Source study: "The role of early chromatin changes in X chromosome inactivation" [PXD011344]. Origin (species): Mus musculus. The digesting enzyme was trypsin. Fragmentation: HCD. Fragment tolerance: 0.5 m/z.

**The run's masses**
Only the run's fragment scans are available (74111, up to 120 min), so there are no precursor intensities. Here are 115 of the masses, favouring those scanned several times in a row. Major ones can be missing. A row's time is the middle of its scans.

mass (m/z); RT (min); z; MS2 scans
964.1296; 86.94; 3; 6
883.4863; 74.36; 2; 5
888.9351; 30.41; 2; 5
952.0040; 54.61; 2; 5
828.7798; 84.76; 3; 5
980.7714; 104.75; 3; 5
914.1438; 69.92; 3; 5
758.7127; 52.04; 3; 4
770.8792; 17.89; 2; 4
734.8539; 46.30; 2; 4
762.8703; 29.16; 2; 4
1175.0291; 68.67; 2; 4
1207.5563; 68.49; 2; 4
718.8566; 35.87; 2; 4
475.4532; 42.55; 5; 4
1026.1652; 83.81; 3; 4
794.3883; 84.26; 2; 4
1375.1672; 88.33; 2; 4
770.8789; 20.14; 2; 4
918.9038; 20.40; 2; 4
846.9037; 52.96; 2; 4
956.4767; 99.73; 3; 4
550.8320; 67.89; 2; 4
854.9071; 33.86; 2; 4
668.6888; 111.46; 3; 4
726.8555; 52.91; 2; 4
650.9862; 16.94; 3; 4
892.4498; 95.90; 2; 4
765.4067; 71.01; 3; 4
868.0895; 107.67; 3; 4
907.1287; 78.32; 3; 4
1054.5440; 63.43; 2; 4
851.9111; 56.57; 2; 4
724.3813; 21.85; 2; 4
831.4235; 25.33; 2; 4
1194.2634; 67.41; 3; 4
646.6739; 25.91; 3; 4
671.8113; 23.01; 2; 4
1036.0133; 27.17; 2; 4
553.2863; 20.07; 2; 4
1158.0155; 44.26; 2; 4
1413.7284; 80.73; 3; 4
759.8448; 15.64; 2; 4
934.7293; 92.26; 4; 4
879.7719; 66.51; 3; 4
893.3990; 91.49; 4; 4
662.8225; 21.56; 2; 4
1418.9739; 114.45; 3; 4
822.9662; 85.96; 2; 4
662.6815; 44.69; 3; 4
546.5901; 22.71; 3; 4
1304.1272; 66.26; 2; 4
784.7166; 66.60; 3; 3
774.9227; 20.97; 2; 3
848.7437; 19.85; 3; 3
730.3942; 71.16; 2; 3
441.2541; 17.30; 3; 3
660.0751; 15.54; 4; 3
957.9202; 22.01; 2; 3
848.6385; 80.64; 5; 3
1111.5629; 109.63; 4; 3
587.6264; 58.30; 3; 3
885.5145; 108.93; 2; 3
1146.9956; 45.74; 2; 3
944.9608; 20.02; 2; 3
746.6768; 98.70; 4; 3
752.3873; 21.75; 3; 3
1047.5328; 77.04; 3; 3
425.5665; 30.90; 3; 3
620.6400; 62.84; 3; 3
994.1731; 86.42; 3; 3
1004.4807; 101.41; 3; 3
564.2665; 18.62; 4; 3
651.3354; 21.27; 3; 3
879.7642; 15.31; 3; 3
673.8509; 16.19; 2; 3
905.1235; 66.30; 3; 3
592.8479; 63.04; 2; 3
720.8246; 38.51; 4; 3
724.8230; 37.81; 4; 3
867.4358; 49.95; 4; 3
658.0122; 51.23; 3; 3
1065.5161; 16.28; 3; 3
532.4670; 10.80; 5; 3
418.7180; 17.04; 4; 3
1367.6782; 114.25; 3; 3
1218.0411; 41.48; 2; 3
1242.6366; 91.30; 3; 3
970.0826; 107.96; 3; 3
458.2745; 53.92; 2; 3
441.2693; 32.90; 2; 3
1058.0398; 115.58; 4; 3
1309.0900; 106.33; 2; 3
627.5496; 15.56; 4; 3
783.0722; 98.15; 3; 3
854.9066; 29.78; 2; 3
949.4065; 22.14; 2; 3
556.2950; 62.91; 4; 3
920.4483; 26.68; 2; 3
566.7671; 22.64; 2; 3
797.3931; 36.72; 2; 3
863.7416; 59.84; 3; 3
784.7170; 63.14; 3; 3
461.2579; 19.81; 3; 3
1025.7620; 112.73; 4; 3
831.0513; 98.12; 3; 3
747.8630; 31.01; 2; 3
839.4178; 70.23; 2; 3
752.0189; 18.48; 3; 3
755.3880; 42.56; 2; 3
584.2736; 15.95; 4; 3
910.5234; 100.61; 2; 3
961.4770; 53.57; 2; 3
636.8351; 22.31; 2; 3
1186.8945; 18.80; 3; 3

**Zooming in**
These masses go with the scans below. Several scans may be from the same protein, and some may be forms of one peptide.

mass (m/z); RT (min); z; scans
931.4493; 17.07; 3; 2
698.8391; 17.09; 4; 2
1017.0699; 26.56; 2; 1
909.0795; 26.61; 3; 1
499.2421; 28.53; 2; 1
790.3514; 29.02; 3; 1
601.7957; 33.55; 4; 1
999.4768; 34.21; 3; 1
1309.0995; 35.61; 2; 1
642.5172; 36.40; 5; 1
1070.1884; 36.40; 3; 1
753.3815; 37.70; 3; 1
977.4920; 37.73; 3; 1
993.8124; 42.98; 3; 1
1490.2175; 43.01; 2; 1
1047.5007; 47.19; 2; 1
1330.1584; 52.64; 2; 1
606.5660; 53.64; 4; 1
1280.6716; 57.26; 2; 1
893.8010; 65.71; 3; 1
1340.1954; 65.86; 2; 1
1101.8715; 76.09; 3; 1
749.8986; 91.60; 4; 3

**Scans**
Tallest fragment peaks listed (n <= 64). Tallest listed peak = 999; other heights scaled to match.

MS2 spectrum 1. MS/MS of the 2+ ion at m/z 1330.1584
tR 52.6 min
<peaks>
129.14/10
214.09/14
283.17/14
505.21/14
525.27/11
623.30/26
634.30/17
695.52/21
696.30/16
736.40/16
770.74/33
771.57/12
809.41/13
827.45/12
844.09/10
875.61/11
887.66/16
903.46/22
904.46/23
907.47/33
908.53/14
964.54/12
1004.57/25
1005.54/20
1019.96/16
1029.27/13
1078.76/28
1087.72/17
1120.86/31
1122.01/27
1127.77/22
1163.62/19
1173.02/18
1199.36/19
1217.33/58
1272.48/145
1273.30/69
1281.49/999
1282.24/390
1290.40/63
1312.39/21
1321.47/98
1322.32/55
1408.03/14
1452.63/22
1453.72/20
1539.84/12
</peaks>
Peaks accounted for:
mz,ion
875.61,y8
623.30,b5
907.47,b8 +LGN
1127.77,b21^2
283.17,b3-H3PO4
525.27,b5-H3PO4
695.52,b7-H3PO4
809.41,b8-H3PO4
1078.76,b21-H3PO4^2
1272.48,b13-H3PO4 or y12-NH3
1281.49,parent-H3PO4^2
1321.47,parent-H2O^2
908.53,b8+i
First choice: RGS(ph)LELGNPSAAHLGDELKEVSTAK (fairly high)

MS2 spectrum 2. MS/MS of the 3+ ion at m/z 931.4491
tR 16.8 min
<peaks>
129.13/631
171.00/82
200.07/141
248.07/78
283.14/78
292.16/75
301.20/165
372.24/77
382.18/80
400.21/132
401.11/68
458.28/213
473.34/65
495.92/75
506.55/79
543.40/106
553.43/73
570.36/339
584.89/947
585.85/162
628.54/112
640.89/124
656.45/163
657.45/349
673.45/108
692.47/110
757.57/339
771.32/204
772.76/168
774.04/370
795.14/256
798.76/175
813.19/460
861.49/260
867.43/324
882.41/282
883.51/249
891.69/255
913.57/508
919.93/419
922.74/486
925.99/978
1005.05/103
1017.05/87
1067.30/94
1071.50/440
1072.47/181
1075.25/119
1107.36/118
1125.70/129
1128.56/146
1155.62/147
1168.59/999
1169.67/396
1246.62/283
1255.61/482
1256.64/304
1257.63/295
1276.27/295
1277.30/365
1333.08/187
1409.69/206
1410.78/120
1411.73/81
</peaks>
Peaks accounted for:
mz,ion
458.28,y4
1071.50,y10
1168.59,y11 +P
584.89,y11^2
1255.61,y12 +S
628.54,y12^2
692.47,y13^2 +K
774.04,y14^2 +Y
882.41,y16^2 +TD
1125.70,y21^2
1276.27,y24^2 +SVD
1333.08,y25^2 +L
543.40,b5
657.45,b6 +N
771.32,b7 +N
1246.62,b12
1409.69,b13 +Y
813.19,b15^2 +KS
861.49,b16^2 +P
1067.30,b20^2
301.20,a3
1072.47,y10+i
1169.67,y11+i
1256.64,y12+i
1410.78,b13+i
First choice: KLSVDNNTSATDYKSPPAENSDSPVR (high)

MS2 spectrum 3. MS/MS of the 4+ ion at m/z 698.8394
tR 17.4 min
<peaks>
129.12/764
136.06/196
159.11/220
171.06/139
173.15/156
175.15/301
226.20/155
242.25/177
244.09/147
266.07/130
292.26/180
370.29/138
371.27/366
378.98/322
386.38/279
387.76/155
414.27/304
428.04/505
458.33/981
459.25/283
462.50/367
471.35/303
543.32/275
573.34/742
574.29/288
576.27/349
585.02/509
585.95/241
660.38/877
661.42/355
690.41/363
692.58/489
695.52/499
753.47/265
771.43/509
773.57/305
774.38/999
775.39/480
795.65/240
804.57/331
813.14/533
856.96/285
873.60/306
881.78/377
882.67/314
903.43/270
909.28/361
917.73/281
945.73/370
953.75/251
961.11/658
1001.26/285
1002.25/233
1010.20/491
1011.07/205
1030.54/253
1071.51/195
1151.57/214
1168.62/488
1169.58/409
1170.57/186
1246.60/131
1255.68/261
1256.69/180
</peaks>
Same neutral mass as scan 2, at another charge. Shared peaks include that scan's b12, b15^2, y4, y10, y11, y11^2, y12 and y13^2.
Peaks accounted for:
mz,ion
175.15,y1 +R
371.27,y3 +PV
458.33,y4 +S
573.34,y5 +D
660.38,y6 +S
774.38,y7 +N
387.76,y7^2
903.43,y8 +E
1071.51,y10 +PA
1168.62,y11 +P
585.02,y11^2
1255.68,y12 +S
692.58,y13^2 +K
881.78,y16^2 +TDY
917.73,y17^2 +A
961.11,y18^2 +S
242.25,b2 +KL
543.32,b5 +SVD
771.43,b7 +NN
386.38,b7^2
1030.54,b10 +TSA
1246.60,b12 +TD
813.14,b15^2 +YKS
945.73,b18^2 +PPA
1010.20,b19^2 +E
1151.57,y11-NH3
753.47,b7-H2O
1001.26,b19-H2O^2
136.06,immonium Y
459.25,y4+i
574.29,y5+i
661.42,y6+i
775.39,y7+i
1169.58,y11+i
1256.69,y12+i
First choice: KLSVDNNTSATDYKSPPAENSDSPVR (high)

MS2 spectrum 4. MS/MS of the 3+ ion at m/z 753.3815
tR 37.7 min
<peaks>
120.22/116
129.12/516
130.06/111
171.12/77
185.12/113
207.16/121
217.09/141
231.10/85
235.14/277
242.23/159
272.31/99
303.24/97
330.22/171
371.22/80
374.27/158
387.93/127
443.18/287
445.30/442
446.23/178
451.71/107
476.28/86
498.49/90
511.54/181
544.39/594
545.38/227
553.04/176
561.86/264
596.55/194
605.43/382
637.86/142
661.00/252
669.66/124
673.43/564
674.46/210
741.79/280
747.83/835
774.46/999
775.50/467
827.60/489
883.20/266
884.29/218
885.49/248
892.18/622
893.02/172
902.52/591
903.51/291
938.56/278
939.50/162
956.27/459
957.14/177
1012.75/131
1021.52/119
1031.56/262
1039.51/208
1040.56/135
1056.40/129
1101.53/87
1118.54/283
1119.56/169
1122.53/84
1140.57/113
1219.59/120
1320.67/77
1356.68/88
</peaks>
Peaks accounted for:
mz,ion
303.24,y2 +RK
374.27,y3 +A
445.30,y4 +A
544.39,y5 +V
673.43,y6 +E
774.46,y7 +T
387.93,y7^2
902.52,y8 +Q
1031.56,y9 +E
1118.54,y10 +S
1219.59,y11 +T
1320.67,y12 +T
661.00,y12^2
827.60,y15^2 +FGE
892.18,y16^2 +E
956.27,y17^2 +K
637.86,y17^3
1012.75,y18^2 +L
235.14,b2 +FS
476.28,b4 +LK
605.43,b5 +E
938.56,b8 +FGE
1039.51,b9 +T
1140.57,b10 +T
1356.68,b12 +SE
129.12,y1-H2O
885.49,y8-NH3
1101.53,y10-NH3
217.09,b2-H2O
330.22,b3-H2O
1021.52,b9-H2O
1122.53,b10-H2O
561.86,b10-H2O^2
207.16,a2
1056.40,y19^2 or b19^2
446.23,y4+i
545.38,y5+i
674.46,y6+i
775.50,y7+i
903.51,y8+i
939.50,b8+i
1040.56,b9+i
1119.56,y10+i
First choice: FSLKEFGETTSEQTEVAARK (high)

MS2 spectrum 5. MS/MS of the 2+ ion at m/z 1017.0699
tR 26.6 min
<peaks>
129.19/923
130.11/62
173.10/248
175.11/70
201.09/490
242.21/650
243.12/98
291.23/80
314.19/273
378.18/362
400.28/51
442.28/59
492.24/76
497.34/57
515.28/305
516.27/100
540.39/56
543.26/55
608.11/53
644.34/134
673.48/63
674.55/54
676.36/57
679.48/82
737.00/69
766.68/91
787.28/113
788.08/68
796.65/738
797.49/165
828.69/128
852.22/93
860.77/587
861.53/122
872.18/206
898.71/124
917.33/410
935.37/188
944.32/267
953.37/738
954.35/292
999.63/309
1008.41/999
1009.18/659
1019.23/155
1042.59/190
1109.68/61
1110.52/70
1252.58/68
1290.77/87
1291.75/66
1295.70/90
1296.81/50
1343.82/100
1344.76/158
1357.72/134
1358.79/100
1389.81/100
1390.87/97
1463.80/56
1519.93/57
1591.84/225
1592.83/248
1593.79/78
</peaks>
Peaks accounted for:
mz,ion
291.23,y3 +GSK
378.18,y4 +S
515.28,y5 +H
644.34,y6 +E
953.37,y9 +PLV
1109.68,y10 +R
1295.70,y11 +W
1591.84,y14 +PQA
796.65,y14^2
860.77,y15^2 +K
917.33,y16^2 +L
201.09,b2 +SI
314.19,b3 +L
442.28,b4 +K
1290.77,b11
1389.81,b12 +V
828.69,b14^2 +EH
872.18,b15^2 +S
129.19,y1-H2O
497.34,y5-H2O
173.10,a2
1008.41,parent-H2O^2
516.27,y5+i
954.35,y9+i
1291.75,b11+i
1296.81,y11+i
1390.87,b12+i
1592.83,y14+i
First choice: SILKPQAWRPLVEHSGSK (high)

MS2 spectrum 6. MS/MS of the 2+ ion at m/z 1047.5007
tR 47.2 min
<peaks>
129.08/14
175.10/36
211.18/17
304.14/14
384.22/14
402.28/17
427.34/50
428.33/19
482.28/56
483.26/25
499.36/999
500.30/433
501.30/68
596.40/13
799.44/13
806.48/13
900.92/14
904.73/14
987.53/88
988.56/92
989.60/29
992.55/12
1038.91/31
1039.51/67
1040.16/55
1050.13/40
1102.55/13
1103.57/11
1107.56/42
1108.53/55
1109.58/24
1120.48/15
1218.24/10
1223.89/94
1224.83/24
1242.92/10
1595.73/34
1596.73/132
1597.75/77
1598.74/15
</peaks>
Peaks accounted for:
mz,ion
175.10,y1 +R
304.14,y2 +E
987.53,y9
1595.73,y15
384.22,b3 +RVQ
499.36,b4 +D
806.48,b7 +PPL
992.55,b9 +GE
1107.56,b10 +D
482.28,b4-NH3
129.08,a1
500.30,b4+i
First choice: RVQDPPLGEDGSSAFFSER (fairly high)

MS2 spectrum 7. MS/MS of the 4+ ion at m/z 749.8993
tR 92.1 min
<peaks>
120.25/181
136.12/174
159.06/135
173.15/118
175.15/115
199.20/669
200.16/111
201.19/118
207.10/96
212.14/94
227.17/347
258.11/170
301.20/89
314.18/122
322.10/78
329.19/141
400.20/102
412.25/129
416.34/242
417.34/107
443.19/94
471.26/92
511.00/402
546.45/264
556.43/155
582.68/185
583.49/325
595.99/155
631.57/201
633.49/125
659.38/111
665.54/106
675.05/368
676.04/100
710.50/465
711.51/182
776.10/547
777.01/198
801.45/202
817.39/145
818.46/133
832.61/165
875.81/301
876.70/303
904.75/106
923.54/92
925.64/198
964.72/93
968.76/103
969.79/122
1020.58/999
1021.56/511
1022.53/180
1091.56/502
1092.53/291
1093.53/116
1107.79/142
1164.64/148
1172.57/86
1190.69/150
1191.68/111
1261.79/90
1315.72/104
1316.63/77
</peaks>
Peaks accounted for:
mz,ion
416.34,y3 +LRK
659.38,y6 +AGD
923.54,y8 +TY
1020.58,y9 +P
511.00,y9^2
1091.56,y10 +A
546.45,y10^2
1190.69,y11 +V
595.99,y11^2
1261.79,y12 +A
631.57,y12^2
675.05,y13^2 +S
710.50,y14^2 +A
776.10,y15^2 +M
832.61,y16^2 +I
875.81,y17^2 +S
925.64,y18^2 +V
227.17,b2 +LI
314.18,b3 +S
1172.57,y11-H2O
443.19,b4-H2O
1315.72,b13-H2O
199.20,a2
817.39,y24^3 or a8
120.25,immonium F
136.12,immonium Y
1021.56,y9+i
1092.53,y10+i
1191.68,y11+i
First choice: LISFSPTVNTSVSIMASAVAPTYAGDLRK (high)

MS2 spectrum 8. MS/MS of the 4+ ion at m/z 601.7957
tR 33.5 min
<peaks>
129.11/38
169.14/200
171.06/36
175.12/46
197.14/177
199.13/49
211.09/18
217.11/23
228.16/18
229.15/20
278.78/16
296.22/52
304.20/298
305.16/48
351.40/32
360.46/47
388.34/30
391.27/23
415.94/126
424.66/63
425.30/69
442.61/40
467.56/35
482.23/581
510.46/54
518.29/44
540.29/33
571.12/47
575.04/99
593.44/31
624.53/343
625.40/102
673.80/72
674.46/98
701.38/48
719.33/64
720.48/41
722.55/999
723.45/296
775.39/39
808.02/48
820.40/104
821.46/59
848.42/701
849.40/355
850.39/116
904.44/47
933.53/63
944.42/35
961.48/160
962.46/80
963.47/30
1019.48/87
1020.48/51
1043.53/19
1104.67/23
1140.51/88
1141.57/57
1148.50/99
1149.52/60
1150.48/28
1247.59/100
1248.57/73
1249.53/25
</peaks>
Peaks accounted for:
mz,ion
175.12,y1 +R
304.20,y2 +E
518.29,y4 +VD
775.39,y6 +EK
388.34,y6^2
904.44,y7 +E
1019.48,y8 +D
1148.50,y9 +E
575.04,y9^2
1247.59,y10 +V
624.53,y10^2
673.80,y11^2 +V
722.55,y12^2 +P
482.23,y12^3
228.16,b2 +AR
391.27,b3 +Y
719.33,b7
848.42,b8 +E
424.66,b8^2
961.48,b9 +I
701.38,b7-H2O
820.40,a8
933.53,a9
849.40,b8+i
962.46,b9+i
1020.48,y8+i
1149.52,y9+i
1248.57,y10+i
First choice: ARYPSGSEIPVVEDEEKVDER (high)

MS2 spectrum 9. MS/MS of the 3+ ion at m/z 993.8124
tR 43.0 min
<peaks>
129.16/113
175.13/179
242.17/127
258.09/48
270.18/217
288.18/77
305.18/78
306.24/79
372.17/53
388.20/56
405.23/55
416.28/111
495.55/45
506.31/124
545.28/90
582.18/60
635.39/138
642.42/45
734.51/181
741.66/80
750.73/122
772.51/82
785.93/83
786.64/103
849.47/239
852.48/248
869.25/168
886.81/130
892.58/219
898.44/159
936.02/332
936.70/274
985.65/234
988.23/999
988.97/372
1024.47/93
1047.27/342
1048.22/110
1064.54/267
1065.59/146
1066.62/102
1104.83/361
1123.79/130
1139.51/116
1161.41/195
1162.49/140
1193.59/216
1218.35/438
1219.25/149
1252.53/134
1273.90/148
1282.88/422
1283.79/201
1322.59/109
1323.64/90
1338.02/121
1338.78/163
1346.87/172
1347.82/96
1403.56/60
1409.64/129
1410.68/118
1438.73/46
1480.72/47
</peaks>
Peaks accounted for:
mz,ion
306.24,y2 +MR
405.23,y3 +V
506.31,y4 +T
635.39,y5 +E
734.51,y6 +V
849.47,y7 +D
1064.54,y9 +NT
1193.59,y10 +E
1322.59,y11 +E
1409.64,y12 +S
1480.72,y13 +A
869.25,y15^2 +KQ
1047.27,y18^2 +LKD
1104.83,y19^2 +D
1161.41,y20^2 +L
1218.35,y21^2 +N
1282.88,y22^2 +E
1346.87,y23^2 +Q
898.44,y23^3
416.28,b4
545.28,b5 +E
772.51,b7 +NL
750.73,b13^2
785.93,b14^2 +A
1123.79,b20^2
270.18,b3-H2O
642.42,b6-NH3
741.66,b13-H2O^2
175.13,y1 or b2
936.02,y24^3 or b25^3
988.23,parent-H2O^3
1065.59,y9+i
1323.64,y11+i
1410.68,y12+i
First choice: SSLQENLDLKDKQASEENTDVETVMR (high)

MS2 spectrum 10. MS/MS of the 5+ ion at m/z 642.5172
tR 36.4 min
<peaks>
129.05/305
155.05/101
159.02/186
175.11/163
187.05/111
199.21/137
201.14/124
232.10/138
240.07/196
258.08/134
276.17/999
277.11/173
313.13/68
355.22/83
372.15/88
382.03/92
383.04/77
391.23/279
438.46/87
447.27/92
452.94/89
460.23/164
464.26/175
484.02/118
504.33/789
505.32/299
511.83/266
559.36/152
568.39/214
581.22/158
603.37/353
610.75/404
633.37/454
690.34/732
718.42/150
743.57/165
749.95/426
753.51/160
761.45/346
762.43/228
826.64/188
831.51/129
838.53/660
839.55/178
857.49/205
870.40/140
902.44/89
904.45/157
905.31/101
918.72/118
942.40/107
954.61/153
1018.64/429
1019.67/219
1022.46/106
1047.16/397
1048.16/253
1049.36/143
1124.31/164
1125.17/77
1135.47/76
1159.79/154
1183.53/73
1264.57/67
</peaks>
Peaks accounted for:
mz,ion
175.11,y1 +R
276.17,y2 +T
391.23,y3 +D
504.33,y4 +L
603.37,y5 +V
690.34,y6 +S
761.45,y7 +A
581.22,b5
447.27,b8^2 +PSQ
1022.46,b9 +E
511.83,b9^2
1135.47,b10 +L
1264.57,b11 +E
753.51,b13^2 +LQ
918.72,b16^2 +SSR
1047.16,b19^2 +AEG
1124.31,b21^2 +PG
749.95,b21^3
1159.79,b22^2 +A
902.44,b26^3
831.51,b15-H2O^2
568.39,b10^2 or y17^3
1018.64,y10 or b18^2
505.32,y4+i
First choice: HKDEAPSQELELQSSRAEGPGAEASVLDTR as its M+1 isotope (high)

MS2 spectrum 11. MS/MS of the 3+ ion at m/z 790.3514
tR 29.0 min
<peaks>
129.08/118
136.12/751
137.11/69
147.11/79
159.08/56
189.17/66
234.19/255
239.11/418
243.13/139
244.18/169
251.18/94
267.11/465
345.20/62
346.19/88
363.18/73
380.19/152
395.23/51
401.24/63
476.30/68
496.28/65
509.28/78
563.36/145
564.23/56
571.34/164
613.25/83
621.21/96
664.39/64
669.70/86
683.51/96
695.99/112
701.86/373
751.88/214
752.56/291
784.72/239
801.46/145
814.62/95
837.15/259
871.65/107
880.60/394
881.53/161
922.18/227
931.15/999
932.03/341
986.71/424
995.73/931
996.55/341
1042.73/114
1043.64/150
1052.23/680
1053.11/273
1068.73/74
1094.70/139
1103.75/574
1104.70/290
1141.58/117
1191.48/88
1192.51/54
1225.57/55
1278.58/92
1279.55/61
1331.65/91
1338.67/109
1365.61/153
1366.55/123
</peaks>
Peaks accounted for:
mz,ion
147.11,y1 +K
234.19,y2 +S
363.18,y3 +E
476.30,y4 +L
563.36,y5 +S
801.46,y7 +TH
401.24,y7^2
1191.48,y11
1278.58,y12 +S
1365.61,y13 +S
683.51,y13^2
751.88,y14^2 +H
837.15,y16^2 +GI
880.60,y17^2 +S
931.15,y18^2 +T
621.21,y18^3
995.73,y19^2 +E
664.39,y19^3
1052.23,y20^2 +I
701.86,y20^3
1103.75,y21^2 +C
267.11,b2 +YC
380.19,b3 +I
509.28,b4 +E
669.70,b19^3
1068.73,b20^2 +E
129.08,y1-H2O
345.20,y3-H2O
346.19,y3-NH3
871.65,y17-H2O^2
922.18,y18-H2O^2
1094.70,y21-H2O^2
239.11,a2
136.12,immonium Y
564.23,y5+i
1192.51,y11+i
1279.55,y12+i
1366.55,y13+i
First choice: YCIETSGIHSSGSMDTHSLESK (high)

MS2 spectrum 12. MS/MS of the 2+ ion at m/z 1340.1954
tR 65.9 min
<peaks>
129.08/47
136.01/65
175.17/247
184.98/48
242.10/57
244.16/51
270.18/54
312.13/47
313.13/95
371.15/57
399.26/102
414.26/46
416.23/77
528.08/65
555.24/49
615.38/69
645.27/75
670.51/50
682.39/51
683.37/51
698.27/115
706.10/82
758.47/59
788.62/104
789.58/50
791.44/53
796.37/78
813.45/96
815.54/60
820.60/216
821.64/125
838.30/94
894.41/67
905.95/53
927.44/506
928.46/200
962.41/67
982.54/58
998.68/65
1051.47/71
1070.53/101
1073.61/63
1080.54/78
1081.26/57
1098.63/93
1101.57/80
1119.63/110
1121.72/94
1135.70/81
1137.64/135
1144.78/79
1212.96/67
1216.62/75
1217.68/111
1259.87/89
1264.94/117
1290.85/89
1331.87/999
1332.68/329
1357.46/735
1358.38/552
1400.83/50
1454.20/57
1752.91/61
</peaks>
Peaks accounted for:
mz,ion
175.17,y1 +R
312.13,y2 +H
682.39,y6
1101.57,y10
1752.91,y16
270.18,b2 +RL
399.26,b3 +E
698.27,b6 +GIE
927.44,b8 +ND
982.54,y18-H2O^2
129.08,a1
242.10,a2
371.15,a3
670.51,a6
928.46,b8+i
First choice: RLEGIENDSQPILLQSCTGLVTHR (fairly high)

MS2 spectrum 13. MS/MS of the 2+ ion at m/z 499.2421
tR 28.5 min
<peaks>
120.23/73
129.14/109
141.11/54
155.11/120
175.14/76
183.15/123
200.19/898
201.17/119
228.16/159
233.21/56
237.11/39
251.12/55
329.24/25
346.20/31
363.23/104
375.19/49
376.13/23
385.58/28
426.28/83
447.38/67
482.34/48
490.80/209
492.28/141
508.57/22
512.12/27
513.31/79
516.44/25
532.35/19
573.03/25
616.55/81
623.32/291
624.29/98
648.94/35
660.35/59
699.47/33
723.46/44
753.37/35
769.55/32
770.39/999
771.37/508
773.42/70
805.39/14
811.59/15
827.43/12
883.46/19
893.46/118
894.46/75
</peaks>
Peaks accounted for:
mz,ion
175.14,y1 +R
363.23,y3 +ST
492.28,y4 +E
623.32,y5 +M
770.39,y6 +F
883.46,y7 +I
228.16,b2 +NI
375.19,b3 +F
346.20,y3-NH3
753.37,y6-NH3
805.39,b7-H2O
200.19,a2
120.23,immonium F
624.29,y5+i
771.37,y6+i
First choice: NIFMESTR (high)

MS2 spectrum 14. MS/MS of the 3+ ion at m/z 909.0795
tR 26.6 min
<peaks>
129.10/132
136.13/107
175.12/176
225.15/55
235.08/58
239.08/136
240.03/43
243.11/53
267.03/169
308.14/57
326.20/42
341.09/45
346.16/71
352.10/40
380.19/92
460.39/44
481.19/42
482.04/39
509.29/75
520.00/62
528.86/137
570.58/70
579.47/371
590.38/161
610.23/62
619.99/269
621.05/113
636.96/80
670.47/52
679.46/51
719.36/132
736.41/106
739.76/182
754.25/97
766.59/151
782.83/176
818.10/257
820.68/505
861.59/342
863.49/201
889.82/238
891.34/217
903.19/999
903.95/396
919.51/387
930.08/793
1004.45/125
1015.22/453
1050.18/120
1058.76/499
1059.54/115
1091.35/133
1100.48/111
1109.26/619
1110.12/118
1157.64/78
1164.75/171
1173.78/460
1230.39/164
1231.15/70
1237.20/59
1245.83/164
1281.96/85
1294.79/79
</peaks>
Against scan 11, this peptide measures about 356.18 Da heavier. Recurring here: scan 11's b2, b3 and b4. Moved by the same mass, divided by the ion's charge: scan 11's y2 to 590.38 (y5 here), y3 to 719.36 (y6 here), y5 to 919.51 (y8 here), y7 to 1157.64 (y10 here), y7^2 to 579.47 (y10^2 here).
Peaks accounted for:
mz,ion
175.12,y1 +R
590.38,y5
719.36,y6 +E
919.51,y8 +SL
460.39,y8^2
528.86,y9^2 +H
1157.64,y10 +T
579.47,y10^2
636.96,y11^2 +D
818.10,y15^2
861.59,y16^2 +S
930.08,y17^2 +H
1015.22,y19^2 +GI
1058.76,y20^2 +S
1109.26,y21^2 +T
739.76,y21^3
1173.78,y22^2 +E
782.83,y22^3
1230.39,y23^2 +I
820.68,y23^3
1281.96,y24^2 +C
267.03,b2 +YC
380.19,b3 +I
509.29,b4 +E
610.23,b5 +T
754.25,b7 +SG
1004.45,b9 +IH
1091.35,b10 +S
1164.75,y22-H2O^2
736.41,b7-H2O
239.08,a2
352.10,a3
481.19,a4
903.19,parent-H2O^3
136.13,immonium Y
First choice: YCIETSGIHSSGSMDTHSLESKAER (high)

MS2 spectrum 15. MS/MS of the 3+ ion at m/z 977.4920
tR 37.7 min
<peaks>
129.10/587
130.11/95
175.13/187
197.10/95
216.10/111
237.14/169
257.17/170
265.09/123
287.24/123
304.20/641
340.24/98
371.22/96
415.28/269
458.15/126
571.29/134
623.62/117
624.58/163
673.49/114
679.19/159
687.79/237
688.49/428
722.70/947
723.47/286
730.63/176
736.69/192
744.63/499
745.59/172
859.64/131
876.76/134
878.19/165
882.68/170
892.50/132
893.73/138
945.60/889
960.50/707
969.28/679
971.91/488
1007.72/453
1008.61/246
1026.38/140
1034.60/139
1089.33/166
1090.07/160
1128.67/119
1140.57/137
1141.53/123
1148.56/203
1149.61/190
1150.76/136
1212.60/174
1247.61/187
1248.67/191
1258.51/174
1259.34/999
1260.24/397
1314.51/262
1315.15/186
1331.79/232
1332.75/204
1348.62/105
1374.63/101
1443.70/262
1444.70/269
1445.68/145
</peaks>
Peaks accounted for:
mz,ion
175.13,y1 +R
304.20,y2 +E
1148.56,y9
1247.61,y10 +V
1443.70,y12 +PV
722.70,y12^2
1007.72,y18^2
1089.33,y19^2 +Y
1258.51,y22^2 +PEL
287.24,b3 +ASK
415.28,b4 +K
623.62,b12^2
1374.63,b13 +E
687.79,b13^2
744.63,b14^2 +I
1314.51,b24^2
878.19,y15-H2O^2
1140.57,b11-H2O
971.91,parent-H2O^3
1141.53,b11-H2O+i
1444.70,y12+i
First choice: ASKKPELYPSGSEIPVVEDEEKVDER (fairly high)

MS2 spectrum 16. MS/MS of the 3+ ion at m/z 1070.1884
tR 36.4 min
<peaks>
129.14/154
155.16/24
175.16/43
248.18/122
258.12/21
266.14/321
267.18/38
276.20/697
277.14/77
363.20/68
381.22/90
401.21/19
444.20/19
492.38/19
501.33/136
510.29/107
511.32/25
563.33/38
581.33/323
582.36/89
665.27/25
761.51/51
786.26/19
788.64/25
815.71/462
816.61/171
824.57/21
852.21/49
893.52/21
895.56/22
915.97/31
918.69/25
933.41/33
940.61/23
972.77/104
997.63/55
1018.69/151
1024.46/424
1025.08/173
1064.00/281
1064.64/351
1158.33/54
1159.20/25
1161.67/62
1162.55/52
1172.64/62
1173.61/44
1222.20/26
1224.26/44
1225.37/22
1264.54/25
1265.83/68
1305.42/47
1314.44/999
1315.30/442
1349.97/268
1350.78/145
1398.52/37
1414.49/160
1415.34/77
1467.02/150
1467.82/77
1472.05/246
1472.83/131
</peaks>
Peaks accounted for:
mz,ion
175.16,y1 +R
276.20,y2 +T
761.51,y7
1172.64,y12
852.21,y17^2
915.97,y18^2 +Q
972.77,y19^2 +L
1158.33,y22^2 +ELE
1222.20,y23^2 +Q
1265.83,y24^2 +S
1314.44,y25^2 +P
1349.97,y26^2 +A
1414.49,y27^2 +E
1472.05,y28^2 +D
1024.46,y29^3 +K
266.14,b2 +HK
381.22,b3 +D
510.29,b4 +E
581.33,b5 +A
893.52,b8 +PSQ
1264.54,b11 +ELE
918.69,b16^2
1224.26,b23^2
1467.02,b28^2
258.12,y2-H2O
248.18,b2-H2O
363.20,b3-H2O
563.33,b5-H2O
1018.69,b18^2 or y10
1064.00,parent-H2O^3
511.32,b4+i
582.36,b5+i
1173.61,y12+i
First choice: HKDEAPSQELELQSSRAEGPGAEASVLDTR as its M+1 isotope (fairly high)

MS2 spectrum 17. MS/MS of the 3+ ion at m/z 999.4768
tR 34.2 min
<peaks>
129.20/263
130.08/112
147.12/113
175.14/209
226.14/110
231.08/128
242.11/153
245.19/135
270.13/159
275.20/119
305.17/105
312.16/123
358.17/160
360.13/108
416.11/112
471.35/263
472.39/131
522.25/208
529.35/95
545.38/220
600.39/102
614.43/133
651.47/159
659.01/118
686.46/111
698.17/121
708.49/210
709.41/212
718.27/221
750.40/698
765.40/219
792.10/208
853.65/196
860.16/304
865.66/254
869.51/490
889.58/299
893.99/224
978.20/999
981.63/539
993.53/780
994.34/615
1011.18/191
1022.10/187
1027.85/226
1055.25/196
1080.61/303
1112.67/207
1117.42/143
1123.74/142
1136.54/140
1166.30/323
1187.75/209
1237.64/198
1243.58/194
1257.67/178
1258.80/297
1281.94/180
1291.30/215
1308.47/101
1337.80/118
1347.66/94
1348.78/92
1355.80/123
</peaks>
Peaks accounted for:
mz,ion
522.25,y4
651.47,y5 +E
750.40,y6 +V
865.66,y7 +D
1080.61,y9 +NT
1055.25,y18^2
1112.67,y19^2 +D
416.11,b4
545.38,b5 +E
1243.58,b11
686.46,b12^2 +K
893.99,b16^2
1123.74,b20^2
1237.64,b22^2 +VE
1337.80,b24^2 +TV
305.17,y2-NH3
270.13,b3-H2O
869.51,b8-H2O
147.12,a2
175.14,y1 or b2
993.53,parent-H2O^3
First choice: SSLQENLDLKDKQASEENTDVETVM(ox)R as its M+1 isotope (high)

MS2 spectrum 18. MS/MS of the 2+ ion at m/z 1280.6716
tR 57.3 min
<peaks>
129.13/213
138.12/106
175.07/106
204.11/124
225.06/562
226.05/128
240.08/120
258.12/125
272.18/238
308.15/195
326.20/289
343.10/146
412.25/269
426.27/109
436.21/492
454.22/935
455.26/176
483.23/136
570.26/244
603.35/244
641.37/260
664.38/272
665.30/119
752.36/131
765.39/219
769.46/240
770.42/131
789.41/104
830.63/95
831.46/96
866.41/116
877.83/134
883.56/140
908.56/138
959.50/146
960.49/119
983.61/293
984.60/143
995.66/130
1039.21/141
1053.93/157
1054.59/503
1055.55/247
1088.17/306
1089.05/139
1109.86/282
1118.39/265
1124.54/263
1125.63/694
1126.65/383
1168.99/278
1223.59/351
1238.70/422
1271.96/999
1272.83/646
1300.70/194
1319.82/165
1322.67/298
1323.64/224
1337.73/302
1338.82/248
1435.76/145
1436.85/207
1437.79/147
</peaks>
Peaks accounted for:
mz,ion
412.25,y3 +HQK
483.23,y4 +A
570.26,y5 +S
641.37,y6 +A
769.46,y7 +Q
983.61,y9 +TL
1054.59,y10 +A
1125.63,y11 +A
1238.70,y12 +I
1337.73,y13 +V
1436.85,y14 +V
1118.39,y21^2
225.06,b2 +SH
326.20,b3 +T
454.22,b4 +Q
664.38,b6 +PI
765.39,b7 +T
866.41,b8 +T
1124.54,b10 +EE
1223.59,b11 +V
1322.67,b12 +V
1435.76,b13 +I
789.41,b15^2 +AA
129.13,y1-H2O
258.12,y2-NH3
752.36,y7-NH3
308.15,b3-H2O
436.21,b4-H2O
426.27,a4
1271.96,parent-H2O^2
455.26,b4+i
665.30,b6+i
770.42,y7+i
984.60,y9+i
1055.55,y10+i
1126.65,y11+i
1323.64,b12+i
1338.82,y13+i
1437.79,y14+i
First choice: SHTQPITTEEVVIAATLQASAHQK (high)

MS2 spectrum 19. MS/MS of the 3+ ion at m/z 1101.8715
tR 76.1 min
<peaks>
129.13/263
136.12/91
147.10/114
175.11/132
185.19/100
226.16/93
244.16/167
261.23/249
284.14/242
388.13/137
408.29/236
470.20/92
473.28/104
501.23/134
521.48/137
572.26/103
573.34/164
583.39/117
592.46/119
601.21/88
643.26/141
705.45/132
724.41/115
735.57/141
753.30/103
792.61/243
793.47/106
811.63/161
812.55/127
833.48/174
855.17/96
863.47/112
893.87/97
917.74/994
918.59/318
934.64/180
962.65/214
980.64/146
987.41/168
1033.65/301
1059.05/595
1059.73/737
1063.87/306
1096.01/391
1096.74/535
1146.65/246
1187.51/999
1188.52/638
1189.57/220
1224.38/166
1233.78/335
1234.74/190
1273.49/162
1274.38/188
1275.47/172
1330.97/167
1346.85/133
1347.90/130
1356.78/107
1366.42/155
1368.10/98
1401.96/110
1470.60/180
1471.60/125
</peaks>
Peaks accounted for:
mz,ion
147.10,y1 +K
261.23,y2 +N
408.29,y3 +F
521.48,y4 +L
592.46,y5 +A
705.45,y6 +L
833.48,y7 +K
962.65,y8 +E
1033.65,y9 +A
1146.65,y10 +L
1233.78,y11 +S
1346.85,y12 +L
811.63,y15^2 +SST
917.74,y17^2 +PD
1059.05,y20^2 +PGE
1063.87,y30^3
244.16,b2 +DQ
987.41,b9
1187.51,b11 +AE
1470.60,b14 +PGE
1356.78,b26^2
129.13,y1-H2O
226.16,b2-H2O
753.30,b7-H2O
1096.01,parent-H2O^3
1188.52,b11+i
1234.74,y11+i
1347.90,y12+i
1471.60,b14+i
First choice: DQANEGRESAEPGEPDSSTLSLAEKLALFNK (high)

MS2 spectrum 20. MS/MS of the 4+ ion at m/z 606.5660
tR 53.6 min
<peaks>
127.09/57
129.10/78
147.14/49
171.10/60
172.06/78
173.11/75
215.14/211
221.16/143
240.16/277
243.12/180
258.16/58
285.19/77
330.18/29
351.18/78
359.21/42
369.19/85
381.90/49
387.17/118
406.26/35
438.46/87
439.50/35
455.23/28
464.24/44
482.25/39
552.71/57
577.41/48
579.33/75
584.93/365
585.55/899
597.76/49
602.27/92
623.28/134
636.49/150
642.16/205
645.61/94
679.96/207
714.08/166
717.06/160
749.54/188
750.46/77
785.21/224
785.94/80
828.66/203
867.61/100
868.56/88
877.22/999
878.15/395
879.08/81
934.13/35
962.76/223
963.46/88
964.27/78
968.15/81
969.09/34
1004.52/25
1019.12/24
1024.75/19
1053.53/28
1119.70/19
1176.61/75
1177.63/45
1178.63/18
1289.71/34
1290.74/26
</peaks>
Peaks accounted for:
mz,ion
147.14,y1 +K
406.26,y4 +STA
381.90,y7^2 +KEV
438.46,y8^2 +L
1004.52,y9 +E
1119.70,y10 +D
1176.61,y11 +G
1289.71,y12 +L
645.61,y12^2
714.08,y13^2 +H
749.54,y14^2 +A
785.21,y15^2 +A
828.66,y16^2 +S
877.22,y17^2 +P
584.93,y17^3
934.13,y18^2 +N
623.28,y18^3
962.76,y19^2 +G
642.16,y19^3
1019.12,y20^2 +L
679.96,y20^3
258.16,b3 +GSL
387.17,b4 +E
129.10,y1-H2O
127.09,b2-H2O
240.16,b3-H2O
369.19,b4-H2O
482.25,b5-H2O
359.21,a4
602.27,parent-H2O^4
1177.63,y11+i
1290.74,y12+i
First choice: GSLELGNPSAAHLGDELKEVSTAK (high)

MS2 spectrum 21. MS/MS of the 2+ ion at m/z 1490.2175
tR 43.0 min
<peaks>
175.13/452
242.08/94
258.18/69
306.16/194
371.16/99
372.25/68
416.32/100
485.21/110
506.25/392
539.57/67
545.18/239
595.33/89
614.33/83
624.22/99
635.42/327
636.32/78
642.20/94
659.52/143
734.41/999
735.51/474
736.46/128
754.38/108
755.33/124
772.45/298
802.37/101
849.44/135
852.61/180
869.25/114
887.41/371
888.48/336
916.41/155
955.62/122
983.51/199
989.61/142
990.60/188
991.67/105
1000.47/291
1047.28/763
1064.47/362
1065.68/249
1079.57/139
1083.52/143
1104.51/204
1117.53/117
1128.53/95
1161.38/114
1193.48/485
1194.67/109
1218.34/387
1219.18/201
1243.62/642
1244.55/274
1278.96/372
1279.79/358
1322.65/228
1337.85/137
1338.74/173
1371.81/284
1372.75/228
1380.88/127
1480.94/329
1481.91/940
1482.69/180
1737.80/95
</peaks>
Same neutral mass as scan 9, at another charge and at about the same time. Shared peaks include that scan's y7, y9, y10, y11, y18^2, y19^2, y20^2 and y21^2.
Peaks accounted for:
mz,ion
306.16,y2 +MR
506.25,y4 +TV
635.42,y5 +E
734.41,y6 +V
849.44,y7 +D
1064.47,y9 +NT
1193.48,y10 +E
1322.65,y11 +E
990.60,y17^2
1047.28,y18^2 +L
1104.51,y19^2 +D
1161.38,y20^2 +L
1218.34,y21^2 +N
416.32,b4
545.18,b5 +E
772.45,b7 +NL
887.41,b8 +D
1000.47,b9 +L
1128.53,b10 +K
1243.62,b11 +D
1371.81,b12 +K
642.20,b6-NH3
754.38,b7-H2O
755.33,b7-NH3
983.51,b9-NH3
175.13,y1 or b2
1337.85,b24^2 or y23-H2O^2
1480.94,parent-H2O^2
636.32,y5+i
735.51,y6+i
1194.67,y10+i
1244.55,b11+i
1372.75,b12+i
First choice: SSLQENLDLKDKQASEENTDVETVMR (high)

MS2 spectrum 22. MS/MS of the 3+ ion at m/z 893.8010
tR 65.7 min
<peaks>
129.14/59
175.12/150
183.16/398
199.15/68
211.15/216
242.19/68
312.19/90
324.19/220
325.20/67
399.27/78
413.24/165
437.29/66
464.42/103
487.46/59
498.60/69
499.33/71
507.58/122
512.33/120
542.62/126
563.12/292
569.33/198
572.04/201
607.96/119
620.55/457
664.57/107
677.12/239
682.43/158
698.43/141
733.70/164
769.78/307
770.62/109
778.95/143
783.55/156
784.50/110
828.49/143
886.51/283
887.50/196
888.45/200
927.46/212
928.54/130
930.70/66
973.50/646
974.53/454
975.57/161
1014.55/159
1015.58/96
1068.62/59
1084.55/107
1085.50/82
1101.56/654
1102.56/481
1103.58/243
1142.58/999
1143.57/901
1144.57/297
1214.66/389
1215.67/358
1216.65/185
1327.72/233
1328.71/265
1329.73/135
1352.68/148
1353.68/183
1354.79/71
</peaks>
The same neutral mass as scan 12, at another charge and at about the same time. The peaks in common include scan 12's b3, b6, b8, y1, y2, y6 and y10.
Peaks accounted for:
mz,ion
175.12,y1 +R
312.19,y2 +H
413.24,y3 +T
512.33,y4 +V
682.43,y6 +GL
783.55,y7 +T
886.51,y8 +C
973.50,y9 +S
487.46,y9^2
1101.56,y10 +Q
1214.66,y11 +L
607.96,y11^2
1327.72,y12 +L
664.57,y12^2
769.78,y14^2 +PI
399.27,b3 +RLE
569.33,b5 +GI
698.43,b6 +E
927.46,b8 +ND
464.42,b8^2
1014.55,b9 +S
1142.58,b10 +Q
572.04,b10^2
620.55,b11^2 +P
1352.68,b12 +I
677.12,b12^2
733.70,b13^2 +L
129.14,a1
242.19,a2
1084.55,b20^2 or y10-NH3
887.50,y8+i
928.54,b8+i
974.53,y9+i
1015.58,b9+i
1102.56,y10+i
1143.57,b10+i
1215.67,y11+i
First choice: RLEGIENDSQPILLQSCTGLVTHR (high)

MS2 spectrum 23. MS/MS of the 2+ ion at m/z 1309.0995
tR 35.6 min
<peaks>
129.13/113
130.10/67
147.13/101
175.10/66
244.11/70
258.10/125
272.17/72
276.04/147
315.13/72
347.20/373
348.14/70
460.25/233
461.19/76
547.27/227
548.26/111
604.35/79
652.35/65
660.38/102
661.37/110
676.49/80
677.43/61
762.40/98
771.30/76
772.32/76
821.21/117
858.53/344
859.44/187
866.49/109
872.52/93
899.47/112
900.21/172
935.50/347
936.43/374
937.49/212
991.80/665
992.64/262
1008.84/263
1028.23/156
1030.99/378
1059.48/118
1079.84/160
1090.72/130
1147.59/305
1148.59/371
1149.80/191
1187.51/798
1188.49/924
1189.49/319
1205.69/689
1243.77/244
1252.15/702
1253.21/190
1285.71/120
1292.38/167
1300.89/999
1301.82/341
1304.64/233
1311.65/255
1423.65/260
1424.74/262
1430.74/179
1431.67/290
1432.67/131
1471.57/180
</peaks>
Compared with scan 19, the neutral mass is about 686.41 Da lighter. Recurring here: that scan's b2, b11 and y1. Moved by the same mass: scan 19's y8 to 276.04 (y2 here), y9 to 347.20 (y3 here), y10 to 460.25 (y4 here), y11 to 547.27 (y5 here), y12 to 660.38 (y6 here).
Peaks accounted for:
mz,ion
147.13,y1 +K
276.04,y2 +E
347.20,y3 +A
460.25,y4 +L
547.27,y5 +S
660.38,y6 +L
935.50,y9 +SST
1147.59,y11 +PD
1430.74,y14 +PGE
244.11,b2 +DQ
315.13,b3 +A
771.30,b7
1187.51,b11
129.13,y1-H2O
258.10,y2-H2O
1300.89,parent-NH3^2
461.19,y4+i
548.26,y5+i
First choice: DQANEGRESAEPGEPDSSTLSLAEK (high)

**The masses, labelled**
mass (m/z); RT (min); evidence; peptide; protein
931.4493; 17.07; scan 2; KLSVDNNTSATDYKSPPAENSDSPVR; Svil
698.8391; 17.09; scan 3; KLSVDNNTSATDYKSPPAENSDSPVR; Svil
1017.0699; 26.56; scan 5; SILKPQAWRPLVEHSGSK; Svil
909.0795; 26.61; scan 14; YCIETSGIHSSGSMDTHSLESKAER; Svil
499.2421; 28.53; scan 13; NIFMESTR; Svil
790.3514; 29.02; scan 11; YCIETSGIHSSGSMDTHSLESK; Svil
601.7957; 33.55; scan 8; ARYPSGSEIPVVEDEEKVDER; a variant or close relative of Svil
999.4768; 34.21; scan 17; SSLQENLDLKDKQASEENTDVETVM(ox)R as its M+1 isotope; Svil
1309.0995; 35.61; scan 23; DQANEGRESAEPGEPDSSTLSLAEK; Svil
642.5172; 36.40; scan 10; HKDEAPSQELELQSSRAEGPGAEASVLDTR as its M+1 isotope; Svil
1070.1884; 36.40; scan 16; HKDEAPSQELELQSSRAEGPGAEASVLDTR as its M+1 isotope; Svil
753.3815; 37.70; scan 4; FSLKEFGETTSEQTEVAARK; Svil
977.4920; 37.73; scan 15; ASKKPELYPSGSEIPVVEDEEKVDER; a variant or close relative of Svil
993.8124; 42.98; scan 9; SSLQENLDLKDKQASEENTDVETVMR; Svil
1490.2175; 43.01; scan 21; SSLQENLDLKDKQASEENTDVETVMR; Svil
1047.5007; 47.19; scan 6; RVQDPPLGEDGSSAFFSER; Svil
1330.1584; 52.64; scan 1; RGS(ph)LELGNPSAAHLGDELKEVSTAK; Svil
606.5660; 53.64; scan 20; GSLELGNPSAAHLGDELKEVSTAK; Svil
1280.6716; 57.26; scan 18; SHTQPITTEEVVIAATLQASAHQK; a variant or close relative of Svil
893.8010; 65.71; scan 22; RLEGIENDSQPILLQSCTGLVTHR; Svil
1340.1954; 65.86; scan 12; RLEGIENDSQPILLQSCTGLVTHR; Svil
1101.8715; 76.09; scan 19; DQANEGRESAEPGEPDSSTLSLAEKLALFNK; Svil
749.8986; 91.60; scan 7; LISFSPTVNTSVSIMASAVAPTYAGDLRK; Svil

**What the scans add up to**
- Scans 1, 2, 3, 4, 5, 6, 7, 8, 9, 10, 11, 12, 13, 14, 15, 16, 17, 18, 19, 20, 21, 22 and 23: 18 peptides of Supervillin (Svil, Q8K4L3) or of its close relatives.